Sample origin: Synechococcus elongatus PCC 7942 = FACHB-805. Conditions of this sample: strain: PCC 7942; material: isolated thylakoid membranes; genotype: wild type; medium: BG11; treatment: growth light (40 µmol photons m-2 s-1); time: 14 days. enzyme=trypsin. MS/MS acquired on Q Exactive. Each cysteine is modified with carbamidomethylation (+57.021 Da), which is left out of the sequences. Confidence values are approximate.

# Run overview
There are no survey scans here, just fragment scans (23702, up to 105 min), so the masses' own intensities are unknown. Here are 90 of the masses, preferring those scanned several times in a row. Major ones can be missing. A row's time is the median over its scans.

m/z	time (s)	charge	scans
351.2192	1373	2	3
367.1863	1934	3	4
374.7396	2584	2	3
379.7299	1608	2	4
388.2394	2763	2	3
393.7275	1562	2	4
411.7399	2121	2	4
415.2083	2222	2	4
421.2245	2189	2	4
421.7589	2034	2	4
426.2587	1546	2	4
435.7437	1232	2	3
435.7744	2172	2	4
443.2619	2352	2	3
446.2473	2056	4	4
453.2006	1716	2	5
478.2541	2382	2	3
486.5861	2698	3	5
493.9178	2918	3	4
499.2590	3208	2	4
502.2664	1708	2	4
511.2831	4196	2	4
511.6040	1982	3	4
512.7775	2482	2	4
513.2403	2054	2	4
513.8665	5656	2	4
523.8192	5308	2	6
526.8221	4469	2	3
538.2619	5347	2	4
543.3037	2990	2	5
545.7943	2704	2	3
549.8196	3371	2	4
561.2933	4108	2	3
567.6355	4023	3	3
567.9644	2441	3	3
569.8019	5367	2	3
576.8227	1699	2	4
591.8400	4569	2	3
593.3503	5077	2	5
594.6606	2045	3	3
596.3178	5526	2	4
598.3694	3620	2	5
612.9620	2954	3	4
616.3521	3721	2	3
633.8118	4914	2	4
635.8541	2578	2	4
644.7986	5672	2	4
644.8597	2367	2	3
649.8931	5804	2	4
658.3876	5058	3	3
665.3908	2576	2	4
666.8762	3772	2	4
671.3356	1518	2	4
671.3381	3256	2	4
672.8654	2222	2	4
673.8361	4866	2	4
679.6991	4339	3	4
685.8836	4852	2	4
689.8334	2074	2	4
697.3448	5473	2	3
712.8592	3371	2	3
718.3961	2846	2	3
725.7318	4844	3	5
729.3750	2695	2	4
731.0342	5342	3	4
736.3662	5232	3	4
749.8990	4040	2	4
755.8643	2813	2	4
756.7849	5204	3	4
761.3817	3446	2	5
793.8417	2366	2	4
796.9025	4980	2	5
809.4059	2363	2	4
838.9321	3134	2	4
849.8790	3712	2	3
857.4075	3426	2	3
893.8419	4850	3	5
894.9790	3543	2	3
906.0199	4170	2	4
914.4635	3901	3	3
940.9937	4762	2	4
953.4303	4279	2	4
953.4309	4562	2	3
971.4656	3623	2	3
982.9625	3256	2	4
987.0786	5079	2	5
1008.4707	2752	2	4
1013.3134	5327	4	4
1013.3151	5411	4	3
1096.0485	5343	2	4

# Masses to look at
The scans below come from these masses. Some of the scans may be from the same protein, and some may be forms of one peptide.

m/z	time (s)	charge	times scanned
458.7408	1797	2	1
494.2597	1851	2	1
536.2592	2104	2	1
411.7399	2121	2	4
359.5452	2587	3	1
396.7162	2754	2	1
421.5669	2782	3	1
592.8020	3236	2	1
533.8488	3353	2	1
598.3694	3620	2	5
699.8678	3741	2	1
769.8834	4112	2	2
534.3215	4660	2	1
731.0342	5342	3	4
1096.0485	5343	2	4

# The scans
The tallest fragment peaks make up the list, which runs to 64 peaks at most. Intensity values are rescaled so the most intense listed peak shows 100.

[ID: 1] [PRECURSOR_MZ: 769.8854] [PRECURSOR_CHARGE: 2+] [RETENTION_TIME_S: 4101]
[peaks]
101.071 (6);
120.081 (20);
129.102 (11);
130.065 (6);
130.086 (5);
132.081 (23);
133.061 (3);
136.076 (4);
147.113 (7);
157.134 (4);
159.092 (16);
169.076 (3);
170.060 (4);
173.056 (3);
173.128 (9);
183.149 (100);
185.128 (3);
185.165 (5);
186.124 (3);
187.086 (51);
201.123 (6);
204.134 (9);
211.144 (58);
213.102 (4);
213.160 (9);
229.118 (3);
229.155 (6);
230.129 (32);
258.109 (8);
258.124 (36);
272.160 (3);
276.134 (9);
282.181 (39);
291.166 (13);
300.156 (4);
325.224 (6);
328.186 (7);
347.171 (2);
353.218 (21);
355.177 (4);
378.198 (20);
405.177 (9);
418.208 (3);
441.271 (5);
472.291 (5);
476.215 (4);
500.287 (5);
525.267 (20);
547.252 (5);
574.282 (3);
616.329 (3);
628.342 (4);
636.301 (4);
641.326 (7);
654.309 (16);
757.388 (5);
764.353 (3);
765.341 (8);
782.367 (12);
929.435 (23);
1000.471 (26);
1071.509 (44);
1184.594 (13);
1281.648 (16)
Explained peaks: y1+ 147.113, y2+ 204.134, y3+ 291.166, y4+ 378.198, y5+ 525.267, y6+ 654.309, y7+ 782.367, y8+ 929.435, y9+ 1000.471, y10+ 1071.509, y11+ 1184.594, y12+ 1281.648, y12++ 641.326, b2+ 258.124, b3+ 355.177, y1-H2O+ 129.102, y1-NH3+ 130.086, y2-H2O+ 186.124, y6-H2O+ 636.301, y7-H2O+ 764.353, y7-NH3+ 765.341, a2+ 230.129, int LA-CO 157.134, int PL-CO 183.149, int LA 185.128, int PL 211.144, int QE 258.109, int FQ 276.134, int PLA 282.181, int AFQ 347.171, int PLAA 353.218, int FQE 405.177, int AAFQ 418.208, int AFQE 476.215, int PLAAF 500.287, int PLAAFQ 628.342, immonium Q 101.071, immonium F 120.081, immonium W 159.092
Putative IDs:
* AWPLAAFQEFSSGK, probability 98%
Protein: Photosystem I reaction center subunit III (psaF, P31083)

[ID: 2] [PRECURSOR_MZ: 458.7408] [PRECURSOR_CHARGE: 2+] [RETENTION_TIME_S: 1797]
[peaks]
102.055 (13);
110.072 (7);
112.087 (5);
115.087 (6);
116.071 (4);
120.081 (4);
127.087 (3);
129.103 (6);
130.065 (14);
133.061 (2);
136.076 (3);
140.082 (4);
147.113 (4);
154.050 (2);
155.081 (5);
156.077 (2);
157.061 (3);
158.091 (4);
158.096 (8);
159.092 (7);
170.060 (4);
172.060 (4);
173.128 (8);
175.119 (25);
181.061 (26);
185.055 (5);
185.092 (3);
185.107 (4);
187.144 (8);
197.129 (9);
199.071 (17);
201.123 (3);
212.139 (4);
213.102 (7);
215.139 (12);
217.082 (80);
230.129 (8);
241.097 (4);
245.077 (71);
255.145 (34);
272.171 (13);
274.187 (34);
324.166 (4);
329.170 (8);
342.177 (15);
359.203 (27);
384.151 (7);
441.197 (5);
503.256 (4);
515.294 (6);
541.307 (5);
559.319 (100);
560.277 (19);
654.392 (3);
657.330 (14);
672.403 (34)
Explained peaks: y1+ 175.119, y2+ 272.171, y3+ 359.203, y5+ 559.319, y6+ 672.403, b2+ 245.077, y1-NH3+ 158.091, y2-NH3+ 255.145, y3-NH3+ 342.177, y5-H2O+ 541.307, y6-H2O+ 654.392, b4-H2O+ 441.197, a2+ 217.082, int TV-CO 173.128, int SP 185.092, int IT-CO 187.144, int IT-H2O 197.129, int TV 201.123, int IT 215.139, immonium E 102.055, immonium R-NH3 112.087
Putative IDs:
* DEITVSPR, probability 99%
Protein: Photosystem I reaction center subunit III (psaF, P31083)

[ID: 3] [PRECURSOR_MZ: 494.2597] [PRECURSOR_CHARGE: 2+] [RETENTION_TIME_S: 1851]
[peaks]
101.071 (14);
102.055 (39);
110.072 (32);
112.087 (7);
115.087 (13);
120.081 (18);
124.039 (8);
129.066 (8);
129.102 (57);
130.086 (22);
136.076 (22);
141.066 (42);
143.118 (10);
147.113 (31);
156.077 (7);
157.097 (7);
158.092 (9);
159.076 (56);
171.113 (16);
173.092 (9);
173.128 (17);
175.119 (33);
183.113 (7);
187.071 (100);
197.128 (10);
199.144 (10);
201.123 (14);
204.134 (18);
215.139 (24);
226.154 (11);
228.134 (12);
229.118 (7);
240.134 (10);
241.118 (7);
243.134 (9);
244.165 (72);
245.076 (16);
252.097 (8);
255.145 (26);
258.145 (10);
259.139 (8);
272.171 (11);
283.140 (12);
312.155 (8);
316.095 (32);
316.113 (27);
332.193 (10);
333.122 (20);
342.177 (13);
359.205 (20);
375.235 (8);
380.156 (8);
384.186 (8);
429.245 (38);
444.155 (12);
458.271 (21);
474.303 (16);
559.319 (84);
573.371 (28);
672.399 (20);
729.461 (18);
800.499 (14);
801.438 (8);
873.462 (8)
Compared with scan 2, the neutral mass is about 71.04 Da heavier. Shared peaks include that scan's y1+, y2+, y3+, y5+ and y6+. Shifted by that mass: that scan's b2+ to 316.113 (b3+ here).
Explained peaks: y1+ 175.119, y2+ 272.171, y3+ 359.205, y4+ 458.271, y5+ 559.319, y6+ 672.399, y7+ 801.438, b2+ 187.071, b3+ 316.113, y1-NH3+ 158.092, y2-NH3+ 255.145, y3-NH3+ 342.177, a2+ 159.076, immonium E 102.055, immonium R-NH3 112.087
Putative IDs:
* ADEITVSPR, probability 99%
Protein: Photosystem I reaction center subunit III (psaF, P31083)

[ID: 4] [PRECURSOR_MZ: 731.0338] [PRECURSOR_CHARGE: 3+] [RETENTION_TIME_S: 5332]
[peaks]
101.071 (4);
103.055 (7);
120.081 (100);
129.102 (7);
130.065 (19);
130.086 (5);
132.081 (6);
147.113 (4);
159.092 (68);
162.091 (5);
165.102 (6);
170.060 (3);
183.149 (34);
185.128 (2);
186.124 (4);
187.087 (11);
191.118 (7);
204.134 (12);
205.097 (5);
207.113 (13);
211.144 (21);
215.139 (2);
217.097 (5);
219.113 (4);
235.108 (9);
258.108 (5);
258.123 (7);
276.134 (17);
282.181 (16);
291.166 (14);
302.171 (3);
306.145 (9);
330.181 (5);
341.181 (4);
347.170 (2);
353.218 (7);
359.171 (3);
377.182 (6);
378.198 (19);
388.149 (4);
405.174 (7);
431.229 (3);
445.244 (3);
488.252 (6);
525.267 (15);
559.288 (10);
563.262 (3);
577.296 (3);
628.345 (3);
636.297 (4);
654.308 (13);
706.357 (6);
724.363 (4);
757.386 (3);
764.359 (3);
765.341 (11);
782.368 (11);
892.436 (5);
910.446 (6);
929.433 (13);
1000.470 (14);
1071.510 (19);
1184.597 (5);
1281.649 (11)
Relative to scan 1, this peptide measures about 652.32 Da heavier. Shared peaks include that scan's y5+, y6+, y7+, y8+, y9+, y10+, y11+ and y12+. Moved by the same mass: scan 1's b2+ to 910.446 (b8+ here).
Explained peaks: y1+ 147.113, y2+ 204.134, y3+ 291.166, y4+ 378.198, y5+ 525.267, y6+ 654.308, y7+ 782.368, y8+ 929.433, y9+ 1000.470, y10+ 1071.510, y11+ 1184.597, y12+ 1281.649, b2+ 235.108, b7+ 724.363, b8+ 910.446, y1-H2O+ 129.102, y1-NH3+ 130.086, y2-H2O+ 186.124, y6-H2O+ 636.297, y7-H2O+ 764.359, y7-NH3+ 765.341, b2-H2O+ 217.097, b3-H2O+ 330.181, b4-H2O+ 431.229, b5-H2O+ 488.252, b7-H2O+ 706.357, b8-H2O+ 892.436, a2+ 207.113, int PL-CO 183.149, int LA 185.128, int FA-CO 191.118, int GF 205.097, int PL 211.144, int LT 215.139, int FA 219.113, int QE 258.108, int AW 258.123, int FQ 276.134, int PLA 282.181, int SLT 302.171, int TGF 306.145, int AFQ 347.170, int PLAA 353.218, int TGFA 377.182, int FQE 405.174, int PLAAFQ 628.345, immonium Q 101.071, immonium F 120.081, immonium W 159.092
Putative IDs:
* FSLTGFAWPLAAFQEFSSGK, probability 98%
Protein: Photosystem I reaction center subunit III (psaF, P31083)

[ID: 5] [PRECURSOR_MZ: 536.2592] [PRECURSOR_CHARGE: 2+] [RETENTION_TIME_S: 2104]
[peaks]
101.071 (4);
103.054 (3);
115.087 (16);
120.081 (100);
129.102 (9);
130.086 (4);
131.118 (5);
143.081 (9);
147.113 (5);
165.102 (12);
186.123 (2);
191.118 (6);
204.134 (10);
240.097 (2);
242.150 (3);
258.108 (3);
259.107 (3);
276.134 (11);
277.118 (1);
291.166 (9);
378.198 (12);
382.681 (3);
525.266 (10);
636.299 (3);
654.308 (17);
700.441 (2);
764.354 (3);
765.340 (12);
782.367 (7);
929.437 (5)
Relative to scan 1, the neutral mass is about 467.25 Da lighter. The peaks in common include that scan's y1+, y2+, y3+, y4+, y5+, y6+, y7+ and y8+.
Explained peaks: y1+ 147.113, y2+ 204.134, y3+ 291.166, y4+ 378.198, y5+ 525.266, y6+ 654.308, y7+ 782.367, y8+ 929.437, b2+ 143.081, y1-H2O+ 129.102, y1-NH3+ 130.086, y2-H2O+ 186.123, y6-H2O+ 636.299, y7-H2O+ 764.354, y7-NH3+ 765.340, y7-H2O++ 382.681, a2+ 115.087, int QE-H2O 240.097, int QE 258.108, int EF-H2O 259.107, int FQ 276.134, int EF 277.118, immonium Q 101.071, immonium F 120.081
Putative IDs:
* AAFQEFSSGK, probability 99%
Protein: Photosystem I reaction center subunit III (psaF, P31083)

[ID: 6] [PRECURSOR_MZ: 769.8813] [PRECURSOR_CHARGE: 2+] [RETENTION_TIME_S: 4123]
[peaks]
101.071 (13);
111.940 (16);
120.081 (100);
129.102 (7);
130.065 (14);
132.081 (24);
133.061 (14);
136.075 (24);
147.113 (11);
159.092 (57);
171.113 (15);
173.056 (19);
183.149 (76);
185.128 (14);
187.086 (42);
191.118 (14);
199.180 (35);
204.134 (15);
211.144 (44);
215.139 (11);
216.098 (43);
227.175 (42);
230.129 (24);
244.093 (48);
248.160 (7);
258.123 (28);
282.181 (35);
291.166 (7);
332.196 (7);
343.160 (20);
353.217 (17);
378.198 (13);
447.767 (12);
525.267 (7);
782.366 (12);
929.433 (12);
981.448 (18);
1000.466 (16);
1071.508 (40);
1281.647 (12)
Same precursor as scan 1 and at about the same time. Shared peaks include that scan's y3+, y4+, y5+, y7+, y8+, y9+, y10+ and y12+.
Explained peaks: y1+ 147.113, y2+ 204.134, y3+ 291.166, y4+ 378.198, y5+ 525.267, y7+ 782.366, y8+ 929.433, y9+ 1000.466, y10+ 1071.508, y12+ 1281.647, b2+ 258.123, y1-H2O+ 129.102, a2+ 230.129, int PLA 282.181, int PLAA 353.217, immonium Q 101.071, immonium F 120.081, immonium W 159.092
Putative IDs:
* AWPLAAFQEFSSGK, probability 90%
Protein: Photosystem I reaction center subunit III (psaF, P31083)

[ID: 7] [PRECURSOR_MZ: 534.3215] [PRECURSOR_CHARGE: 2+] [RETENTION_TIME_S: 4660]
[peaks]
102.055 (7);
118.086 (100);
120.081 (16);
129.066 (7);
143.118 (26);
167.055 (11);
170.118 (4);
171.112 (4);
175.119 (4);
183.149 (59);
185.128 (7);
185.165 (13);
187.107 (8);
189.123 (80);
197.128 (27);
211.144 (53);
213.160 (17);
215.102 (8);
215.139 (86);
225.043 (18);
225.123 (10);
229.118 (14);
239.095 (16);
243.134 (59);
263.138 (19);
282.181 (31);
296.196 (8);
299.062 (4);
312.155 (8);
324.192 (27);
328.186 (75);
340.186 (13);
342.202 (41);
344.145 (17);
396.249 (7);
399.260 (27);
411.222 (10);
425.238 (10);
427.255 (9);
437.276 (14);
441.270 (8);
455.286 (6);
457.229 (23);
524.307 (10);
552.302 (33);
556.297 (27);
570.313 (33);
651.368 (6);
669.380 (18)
Explained peaks: y1+ 118.086, y2+ 189.123, y4+ 399.260, b2+ 243.134, b3+ 342.202, b4+ 455.286, b5+ 570.313, b6+ 669.380, y2-H2O+ 171.112, b2-H2O+ 225.123, b3-H2O+ 324.192, b4-H2O+ 437.276, b5-H2O+ 552.302, b6-H2O+ 651.368, a1+ 102.055, a2+ 215.139, int PL-CO 183.149, int LA 185.128, int IV-CO 185.165, int DV-CO 187.107, int VP 197.128, int PL 211.144, int IV 213.160, int DV 215.102, int ID 229.118, int PLA 282.181, int DVP 312.155, int VID 328.186, int IDVP 425.238, int VIDV 427.255, int IVID 441.270
Putative IDs:
* EIVIDVPLAV, probability 99%
Protein: Photosystem I reaction center subunit III (psaF, P31083)

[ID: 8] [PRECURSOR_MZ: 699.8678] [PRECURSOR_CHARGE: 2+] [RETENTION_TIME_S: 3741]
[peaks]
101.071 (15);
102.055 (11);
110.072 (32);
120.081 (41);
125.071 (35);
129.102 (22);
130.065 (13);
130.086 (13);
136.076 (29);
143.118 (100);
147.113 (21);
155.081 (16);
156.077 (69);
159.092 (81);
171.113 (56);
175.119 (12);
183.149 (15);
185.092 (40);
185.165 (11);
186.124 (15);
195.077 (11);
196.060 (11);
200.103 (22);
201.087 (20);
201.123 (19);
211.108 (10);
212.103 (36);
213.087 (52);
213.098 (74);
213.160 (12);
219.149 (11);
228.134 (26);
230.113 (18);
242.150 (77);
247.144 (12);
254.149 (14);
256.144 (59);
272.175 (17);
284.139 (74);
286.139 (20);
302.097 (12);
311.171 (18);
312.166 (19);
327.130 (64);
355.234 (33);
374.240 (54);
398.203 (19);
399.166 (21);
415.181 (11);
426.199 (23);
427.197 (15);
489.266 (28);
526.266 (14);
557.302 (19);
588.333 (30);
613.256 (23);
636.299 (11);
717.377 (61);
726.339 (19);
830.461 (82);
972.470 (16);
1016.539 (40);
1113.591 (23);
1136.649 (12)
Explained peaks: y1+ 147.113, y4+ 374.240, y5+ 489.266, y6+ 588.333, y7+ 717.377, y8+ 830.461, y9+ 1016.539, y10+ 1113.591, y10++ 557.302, b2+ 171.113, b3+ 286.139, y1-H2O+ 129.102, y1-NH3+ 130.086, a2+ 143.118, int GGL 228.134, int DPW 399.166, int PWIE 526.266, immonium E 102.055, immonium W 159.092
Putative IDs:
* GLDPWIEVDGGLK, probability 99%
Protein: Ribulose-phosphate 3-epimerase (rpe, Q31QN3)

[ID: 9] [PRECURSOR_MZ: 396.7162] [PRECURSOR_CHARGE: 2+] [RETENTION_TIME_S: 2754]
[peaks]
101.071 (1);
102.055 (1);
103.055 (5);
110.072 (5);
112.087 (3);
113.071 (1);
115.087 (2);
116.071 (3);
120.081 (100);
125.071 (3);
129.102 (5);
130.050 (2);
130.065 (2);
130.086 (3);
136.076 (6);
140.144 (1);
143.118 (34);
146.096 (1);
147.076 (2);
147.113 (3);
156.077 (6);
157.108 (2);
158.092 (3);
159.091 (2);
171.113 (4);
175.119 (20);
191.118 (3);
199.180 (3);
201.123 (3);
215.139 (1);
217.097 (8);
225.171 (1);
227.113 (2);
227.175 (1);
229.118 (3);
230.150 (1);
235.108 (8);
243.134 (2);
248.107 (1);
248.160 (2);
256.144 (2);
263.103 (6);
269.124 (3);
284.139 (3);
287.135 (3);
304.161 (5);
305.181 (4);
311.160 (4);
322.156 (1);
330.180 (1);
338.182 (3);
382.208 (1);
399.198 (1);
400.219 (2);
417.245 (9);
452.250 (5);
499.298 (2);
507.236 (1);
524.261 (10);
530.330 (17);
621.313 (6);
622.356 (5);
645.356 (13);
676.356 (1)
Explained peaks: -
Putative IDs: no confident match

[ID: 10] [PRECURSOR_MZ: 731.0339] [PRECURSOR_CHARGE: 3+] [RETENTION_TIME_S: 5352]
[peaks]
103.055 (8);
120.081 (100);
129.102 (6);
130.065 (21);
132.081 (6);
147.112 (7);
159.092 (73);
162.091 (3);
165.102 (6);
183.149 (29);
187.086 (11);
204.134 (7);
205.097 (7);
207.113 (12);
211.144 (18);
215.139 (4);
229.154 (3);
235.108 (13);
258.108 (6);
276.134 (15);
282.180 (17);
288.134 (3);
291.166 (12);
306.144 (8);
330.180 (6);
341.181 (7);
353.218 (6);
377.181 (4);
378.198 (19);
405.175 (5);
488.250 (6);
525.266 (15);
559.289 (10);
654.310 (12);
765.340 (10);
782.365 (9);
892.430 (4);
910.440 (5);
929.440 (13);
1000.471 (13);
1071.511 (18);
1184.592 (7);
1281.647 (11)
The same precursor as scan 4 and at about the same time. The peaks in common include that scan's y5+, y6+, y7+, y8+, y9+, y10+, y11+ and y12+.
Explained peaks: y1+ 147.112, y2+ 204.134, y3+ 291.166, y4+ 378.198, y5+ 525.266, y6+ 654.310, y7+ 782.365, y8+ 929.440, y9+ 1000.471, y10+ 1071.511, y11+ 1184.592, y12+ 1281.647, b2+ 235.108, b8+ 910.440, y1-H2O+ 129.102, y7-NH3+ 765.340, b3-H2O+ 330.180, b5-H2O+ 488.250, b8-H2O+ 892.430, a2+ 207.113, int PL-CO 183.149, int GF 205.097, int PL 211.144, int LT 215.139, int QE 258.108, int FQ 276.134, int PLA 282.180, int TGF-H2O 288.134, int TGF 306.144, int PLAA 353.218, int TGFA 377.181, int FQE 405.175, immonium F 120.081, immonium W 159.092
Putative IDs:
* FSLTGFAWPLAAFQEFSSGK, probability 99%
Protein: Photosystem I reaction center subunit III (psaF, P31083)

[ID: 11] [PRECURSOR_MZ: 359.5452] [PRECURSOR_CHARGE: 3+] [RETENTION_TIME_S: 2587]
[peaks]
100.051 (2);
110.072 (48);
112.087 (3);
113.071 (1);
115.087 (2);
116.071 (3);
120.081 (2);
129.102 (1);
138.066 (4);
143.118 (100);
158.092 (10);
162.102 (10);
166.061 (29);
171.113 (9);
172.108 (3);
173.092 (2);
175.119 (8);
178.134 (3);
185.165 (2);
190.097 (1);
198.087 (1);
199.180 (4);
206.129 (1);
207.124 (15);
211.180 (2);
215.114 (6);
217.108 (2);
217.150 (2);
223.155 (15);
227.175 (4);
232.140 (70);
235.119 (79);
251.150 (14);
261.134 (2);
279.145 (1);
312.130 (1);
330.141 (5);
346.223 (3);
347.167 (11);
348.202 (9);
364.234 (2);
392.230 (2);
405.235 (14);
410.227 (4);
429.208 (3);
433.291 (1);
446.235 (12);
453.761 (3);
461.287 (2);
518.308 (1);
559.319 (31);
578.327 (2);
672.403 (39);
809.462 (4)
Explained peaks: y1+ 175.119, y2+ 232.140, y3+ 347.167, y4+ 446.235, y5+ 559.319, y6+ 672.403, y7+ 809.462, y7++ 405.235, y8++ 453.761, b2+ 171.113, b5+ 518.308, y1-NH3+ 158.092, y2-NH3+ 215.114, y3-NH3+ 330.141, y4-NH3+ 429.208, a2+ 143.118, int LI-CO 199.180, int PH-CO 207.124, int HL-CO 223.155, int LI 227.175, int PH 235.119, int HL 251.150, int LPH 348.202, int HLI 364.234, int LPHL 461.287, immonium H 110.072, immonium R-NH3 112.087
Putative IDs:
* GLPHLIVDGR, probability 99%
Protein: Photosystem I reaction center subunit III (psaF, P31083)

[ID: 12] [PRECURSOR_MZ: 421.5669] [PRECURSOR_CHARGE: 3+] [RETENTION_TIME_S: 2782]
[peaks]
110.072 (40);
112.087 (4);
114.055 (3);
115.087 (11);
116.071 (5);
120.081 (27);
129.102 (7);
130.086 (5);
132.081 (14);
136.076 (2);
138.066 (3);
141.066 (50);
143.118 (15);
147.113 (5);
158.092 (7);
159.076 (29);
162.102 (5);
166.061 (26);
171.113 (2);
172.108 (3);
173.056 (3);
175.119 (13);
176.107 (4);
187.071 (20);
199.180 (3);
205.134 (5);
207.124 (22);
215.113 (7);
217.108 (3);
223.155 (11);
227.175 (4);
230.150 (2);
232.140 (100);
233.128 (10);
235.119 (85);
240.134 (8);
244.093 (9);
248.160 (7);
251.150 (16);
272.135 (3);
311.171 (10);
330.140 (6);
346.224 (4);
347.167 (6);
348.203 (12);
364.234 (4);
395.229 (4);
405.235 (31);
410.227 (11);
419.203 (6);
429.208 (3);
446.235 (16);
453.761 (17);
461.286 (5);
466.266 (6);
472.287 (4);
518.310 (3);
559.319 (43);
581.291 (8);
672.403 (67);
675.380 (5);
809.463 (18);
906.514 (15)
Relative to scan 11, the neutral mass is about 186.07 Da heavier. The peaks in common include that scan's y2+, y3+, y4+, y5+, y6+, y7+, y7++ and y8++.
Explained peaks: y1+ 175.119, y2+ 232.140, y3+ 347.167, y4+ 446.235, y5+ 559.319, y6+ 672.403, y7+ 809.463, y7++ 405.235, y8+ 906.514, y8++ 453.761, b2+ 187.071, b3+ 244.093, y1-NH3+ 158.092, y2-NH3+ 215.113, y3-NH3+ 330.140, y4-NH3+ 429.208, a2+ 159.076, int GL-CO 143.118, int GL 171.113, int DG 173.056, int LI-CO 199.180, int PH-CO 207.124, int HL-CO 223.155, int LI 227.175, int PH 235.119, int HL 251.150, int LPH 348.203, int HLI 364.234, int LPHL 461.286, int PHLIVD 675.380, immonium H 110.072, immonium R-NH3 112.087
Putative IDs:
* ADGLPHLIVDGR, probability 99%
Protein: Photosystem I reaction center subunit III (psaF, P31083)

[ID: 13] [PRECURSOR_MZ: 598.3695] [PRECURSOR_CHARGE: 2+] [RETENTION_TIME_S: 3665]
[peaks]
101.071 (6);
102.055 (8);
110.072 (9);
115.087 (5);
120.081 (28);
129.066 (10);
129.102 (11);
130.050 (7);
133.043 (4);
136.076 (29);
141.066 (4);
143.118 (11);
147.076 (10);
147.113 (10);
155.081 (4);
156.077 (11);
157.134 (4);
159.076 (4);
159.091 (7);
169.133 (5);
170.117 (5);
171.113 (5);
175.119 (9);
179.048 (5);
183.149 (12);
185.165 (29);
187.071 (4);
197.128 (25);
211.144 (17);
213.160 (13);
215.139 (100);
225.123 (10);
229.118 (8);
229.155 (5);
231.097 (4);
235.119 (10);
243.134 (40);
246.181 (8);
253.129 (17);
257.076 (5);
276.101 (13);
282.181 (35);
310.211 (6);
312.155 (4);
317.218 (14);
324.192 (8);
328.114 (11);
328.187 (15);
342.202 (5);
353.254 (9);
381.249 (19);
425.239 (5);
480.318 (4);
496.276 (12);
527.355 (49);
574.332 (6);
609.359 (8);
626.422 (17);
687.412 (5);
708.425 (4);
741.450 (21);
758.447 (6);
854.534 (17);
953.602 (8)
Against scan 7, this peptide measures about 128.10 Da heavier. The peaks in common include scan 7's b2+ and b3+. Moved by the same mass: that scan's y1+ to 246.181 (y2+ here), y2+ to 317.218 (y3+ here), y4+ to 527.355 (y5+ here).
Explained peaks: y1+ 147.113, y2+ 246.181, y3+ 317.218, y5+ 527.355, y6+ 626.422, y7+ 741.450, y8+ 854.534, y9+ 953.602, b2+ 243.134, b3+ 342.202, y1-H2O+ 129.102, y2-NH3+ 229.155, b2-H2O+ 225.123, b3-H2O+ 324.192, a1+ 102.055, a2+ 215.139, int PLA 282.181, int VPL 310.211, int DVP 312.155, int VID 328.187, int VPLA 381.249, int IDVP 425.239
Putative IDs:
* EIVIDVPLAVK, probability 99%
Protein: Photosystem I reaction center subunit III (psaF, P31083)

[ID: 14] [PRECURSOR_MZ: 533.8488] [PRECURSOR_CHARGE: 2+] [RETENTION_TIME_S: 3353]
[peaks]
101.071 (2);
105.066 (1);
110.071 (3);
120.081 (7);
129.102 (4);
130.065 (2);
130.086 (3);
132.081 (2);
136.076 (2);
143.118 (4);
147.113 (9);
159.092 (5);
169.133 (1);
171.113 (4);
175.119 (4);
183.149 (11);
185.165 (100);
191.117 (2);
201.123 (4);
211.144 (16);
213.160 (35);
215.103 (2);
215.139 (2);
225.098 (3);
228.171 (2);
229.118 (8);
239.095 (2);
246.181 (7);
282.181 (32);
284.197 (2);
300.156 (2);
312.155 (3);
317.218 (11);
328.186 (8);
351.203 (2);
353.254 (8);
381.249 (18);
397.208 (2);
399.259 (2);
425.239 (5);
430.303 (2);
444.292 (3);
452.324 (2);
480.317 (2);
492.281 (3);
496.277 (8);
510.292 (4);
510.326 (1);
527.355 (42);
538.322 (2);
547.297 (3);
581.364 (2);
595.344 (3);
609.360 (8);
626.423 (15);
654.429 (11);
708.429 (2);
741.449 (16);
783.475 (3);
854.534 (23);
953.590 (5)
Against scan 13, this peptide measures about 129.04 Da lighter. Shared peaks include scan 13's y1+, y2+, y3+, y5+, y6+, y7+ and y8+. Shifted by that mass: that scan's b3+ to 213.160 (b2+ here).
Explained peaks: y1+ 147.113, y2+ 246.181, y3+ 317.218, y4+ 430.303, y5+ 527.355, y6+ 626.423, y7+ 741.449, y8+ 854.534, b2+ 213.160, y1-H2O+ 129.102, y1-NH3+ 130.086, y2-H2O+ 228.171, y5-NH3+ 510.326, a2+ 185.165, int AV-CO 143.118, int AV 171.113, int PL-CO 183.149, int ID-CO 201.123, int PL 211.144, int DV 215.103, int ID 229.118, int PLA 282.181, int LAV 284.197, int DVP 312.155, int VID 328.186, int VPLA 381.249, int IDVP 425.239
Putative IDs:
* IVIDVPLAVK, probability 99%
Protein: Photosystem I reaction center subunit III (psaF, P31083)

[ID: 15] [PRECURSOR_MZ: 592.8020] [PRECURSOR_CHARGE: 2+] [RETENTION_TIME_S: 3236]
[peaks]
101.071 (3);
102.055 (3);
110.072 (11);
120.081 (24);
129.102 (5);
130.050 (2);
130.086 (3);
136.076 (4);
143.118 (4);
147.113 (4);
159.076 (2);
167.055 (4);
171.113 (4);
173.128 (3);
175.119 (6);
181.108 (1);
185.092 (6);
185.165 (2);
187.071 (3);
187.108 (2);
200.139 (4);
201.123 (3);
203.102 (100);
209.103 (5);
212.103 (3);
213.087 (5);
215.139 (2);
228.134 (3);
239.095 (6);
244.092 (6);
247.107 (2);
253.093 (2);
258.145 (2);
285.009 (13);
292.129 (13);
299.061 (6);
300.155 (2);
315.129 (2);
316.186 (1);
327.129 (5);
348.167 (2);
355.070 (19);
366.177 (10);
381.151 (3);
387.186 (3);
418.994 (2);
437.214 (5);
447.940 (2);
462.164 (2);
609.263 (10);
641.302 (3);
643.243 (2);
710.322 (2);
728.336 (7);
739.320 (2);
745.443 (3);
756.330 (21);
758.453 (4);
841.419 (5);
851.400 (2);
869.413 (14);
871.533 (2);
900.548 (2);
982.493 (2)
Explained peaks: y2+ 203.102, y3+ 316.186, b3+ 366.177, b4+ 437.214, b6+ 609.263, b7+ 756.330, b8+ 869.413, b9+ 982.493, y2-H2O+ 185.092, b3-H2O+ 348.167, b8-H2O+ 851.400, a2+ 201.123, a7+ 728.336, a8+ 841.419, int HA-CO 181.108, int HA 209.103, int AGD 244.092, int DH 253.093, int DHAG 381.151, immonium H 110.072, immonium F 120.081
Putative IDs:
* LDHAGDFIIPS, probability 99%
Protein: Photosystem I reaction center subunit III (psaF, P31083)

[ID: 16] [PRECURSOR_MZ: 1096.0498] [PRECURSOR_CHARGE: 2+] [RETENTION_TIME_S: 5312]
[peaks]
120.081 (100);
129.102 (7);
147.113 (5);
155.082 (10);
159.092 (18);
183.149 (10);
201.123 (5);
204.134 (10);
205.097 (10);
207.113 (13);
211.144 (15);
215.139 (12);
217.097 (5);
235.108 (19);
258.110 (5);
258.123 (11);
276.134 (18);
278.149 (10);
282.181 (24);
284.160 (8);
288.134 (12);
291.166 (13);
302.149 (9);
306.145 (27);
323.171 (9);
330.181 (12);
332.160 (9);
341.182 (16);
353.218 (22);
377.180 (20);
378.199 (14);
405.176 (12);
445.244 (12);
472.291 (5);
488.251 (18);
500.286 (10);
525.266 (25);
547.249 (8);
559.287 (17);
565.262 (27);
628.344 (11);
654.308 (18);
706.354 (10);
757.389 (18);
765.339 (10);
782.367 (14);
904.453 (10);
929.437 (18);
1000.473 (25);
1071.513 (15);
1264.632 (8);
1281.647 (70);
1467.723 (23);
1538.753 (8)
Same neutral mass as scan 10, at another charge. Recurring here: scan 10's y4+, y5+, y6+, y7+, y8+, y9+, y10+ and y12+.
Explained peaks: y1+ 147.113, y2+ 204.134, y3+ 291.166, y4+ 378.199, y5+ 525.266, y6+ 654.308, y7+ 782.367, y8+ 929.437, y9+ 1000.473, y10+ 1071.513, y12+ 1281.647, y13+ 1467.723, y14+ 1538.753, b2+ 235.108, y1-H2O+ 129.102, y7-NH3+ 765.339, b2-H2O+ 217.097, b3-H2O+ 330.181, b5-H2O+ 488.251, b7-H2O+ 706.354, a2+ 207.113, int PL-CO 183.149, int SL 201.123, int GF 205.097, int PL 211.144, int LT 215.139, int QE 258.110, int AW 258.123, int FQ 276.134, int PLA 282.181, int TGF-H2O 288.134, int TGF 306.145, int PLAA 353.218, int TGFA 377.180, int FQE 405.176, int PLAAF 500.286, int PLAAFQ 628.344, immonium F 120.081, immonium W 159.092
Putative IDs:
* FSLTGFAWPLAAFQEFSSGK, probability 99%
Protein: Photosystem I reaction center subunit III (psaF, P31083)

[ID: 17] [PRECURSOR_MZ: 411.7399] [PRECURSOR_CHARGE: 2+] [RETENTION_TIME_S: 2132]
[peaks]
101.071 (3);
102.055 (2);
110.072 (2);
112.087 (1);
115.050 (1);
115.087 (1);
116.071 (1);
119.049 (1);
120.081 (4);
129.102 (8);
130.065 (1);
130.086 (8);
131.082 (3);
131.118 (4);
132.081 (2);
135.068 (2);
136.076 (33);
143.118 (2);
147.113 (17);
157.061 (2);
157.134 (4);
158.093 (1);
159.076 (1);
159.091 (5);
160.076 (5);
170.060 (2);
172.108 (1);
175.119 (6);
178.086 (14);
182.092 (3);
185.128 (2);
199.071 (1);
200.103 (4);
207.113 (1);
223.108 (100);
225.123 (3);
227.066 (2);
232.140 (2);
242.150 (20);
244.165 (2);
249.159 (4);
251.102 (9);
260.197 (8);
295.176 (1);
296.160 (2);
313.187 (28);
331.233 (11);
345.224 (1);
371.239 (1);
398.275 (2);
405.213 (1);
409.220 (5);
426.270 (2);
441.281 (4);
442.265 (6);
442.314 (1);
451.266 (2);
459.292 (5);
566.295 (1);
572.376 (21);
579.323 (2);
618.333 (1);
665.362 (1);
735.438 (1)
Explained peaks: y1+ 147.113, y2+ 260.197, y3+ 331.233, y4+ 459.292, y5+ 572.376, y6+ 735.438, b2+ 251.102, y1-H2O+ 129.102, y1-NH3+ 130.086, y4-H2O+ 441.281, y4-NH3+ 442.265, a2+ 223.108, int AI-CO 157.134, int QA-CO 172.108, int AI 185.128, int QA 200.103, int LQ 242.150, int LQA 313.187, int YLQ 405.213, int LQAI 426.270, immonium Q 101.071, immonium Y 136.076
Putative IDs:
* SYLQAIK, probability 99%
Protein: Photosystem I reaction center subunit III (psaF, P31083)

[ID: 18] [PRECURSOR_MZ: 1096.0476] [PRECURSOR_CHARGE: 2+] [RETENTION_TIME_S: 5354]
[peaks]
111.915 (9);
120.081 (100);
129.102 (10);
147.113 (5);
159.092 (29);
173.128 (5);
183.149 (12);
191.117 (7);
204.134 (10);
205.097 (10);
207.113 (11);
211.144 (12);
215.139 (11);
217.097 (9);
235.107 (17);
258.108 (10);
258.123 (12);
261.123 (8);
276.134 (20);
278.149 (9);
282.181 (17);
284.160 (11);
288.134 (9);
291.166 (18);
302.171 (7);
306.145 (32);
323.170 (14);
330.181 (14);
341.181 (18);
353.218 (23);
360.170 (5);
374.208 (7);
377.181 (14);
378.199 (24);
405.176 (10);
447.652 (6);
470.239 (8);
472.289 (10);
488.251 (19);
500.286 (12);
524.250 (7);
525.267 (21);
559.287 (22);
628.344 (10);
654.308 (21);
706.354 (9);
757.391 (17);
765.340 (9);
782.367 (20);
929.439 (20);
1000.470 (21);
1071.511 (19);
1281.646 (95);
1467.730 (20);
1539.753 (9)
The same neutral mass as scan 10, in a different charge state and at about the same time. The peaks in common include that scan's y4+, y5+, y6+, y7+, y8+, y9+, y10+ and y12+.
Explained peaks: y1+ 147.113, y2+ 204.134, y3+ 291.166, y4+ 378.199, y5+ 525.267, y6+ 654.308, y7+ 782.367, y8+ 929.439, y9+ 1000.470, y10+ 1071.511, y12+ 1281.646, y13+ 1467.730, b2+ 235.107, y1-H2O+ 129.102, y7-NH3+ 765.340, b2-H2O+ 217.097, b3-H2O+ 330.181, b5-H2O+ 488.251, b7-H2O+ 706.354, a2+ 207.113, int PL-CO 183.149, int GF 205.097, int PL 211.144, int LT 215.139, int QE 258.108, int AW 258.123, int FQ 276.134, int PLA 282.181, int SLT-H2O 284.160, int TGF-H2O 288.134, int SLT 302.171, int TGF 306.145, int PLAA 353.218, int TGFA 377.181, int FQE 405.176, int PLAAF 500.286, int PLAAFQ 628.344, immonium F 120.081, immonium W 159.092
Putative IDs:
* FSLTGFAWPLAAFQEFSSGK, probability 99%
Protein: Photosystem I reaction center subunit III (psaF, P31083)

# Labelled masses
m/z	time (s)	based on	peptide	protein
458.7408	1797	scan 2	DEITVSPR	psaF
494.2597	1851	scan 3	ADEITVSPR	psaF
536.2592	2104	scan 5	AAFQEFSSGK	psaF
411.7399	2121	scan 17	SYLQAIK	psaF
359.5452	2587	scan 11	GLPHLIVDGR	psaF
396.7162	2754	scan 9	unassigned	-
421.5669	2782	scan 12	ADGLPHLIVDGR	psaF
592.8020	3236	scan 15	LDHAGDFIIPS	psaF
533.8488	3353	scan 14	IVIDVPLAVK	psaF
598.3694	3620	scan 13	EIVIDVPLAVK	psaF
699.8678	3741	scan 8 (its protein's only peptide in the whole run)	GLDPWIEVDGGLK	rpe (rests on one peptide)
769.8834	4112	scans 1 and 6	AWPLAAFQEFSSGK	psaF
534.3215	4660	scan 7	EIVIDVPLAV	psaF
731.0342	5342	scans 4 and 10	FSLTGFAWPLAAFQEFSSGK	psaF
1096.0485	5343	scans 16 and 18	FSLTGFAWPLAAFQEFSSGK	psaF

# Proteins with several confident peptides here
- Scans 1, 2, 3, 4, 5, 6, 7, 10, 11, 12, 13, 14, 15, 16, 17 and 18: 12 peptides of Photosystem I reaction center subunit III (psaF, P31083). These scans cover residues 63-85, 101-107, 116-146 and 151-159 of its 159 residues.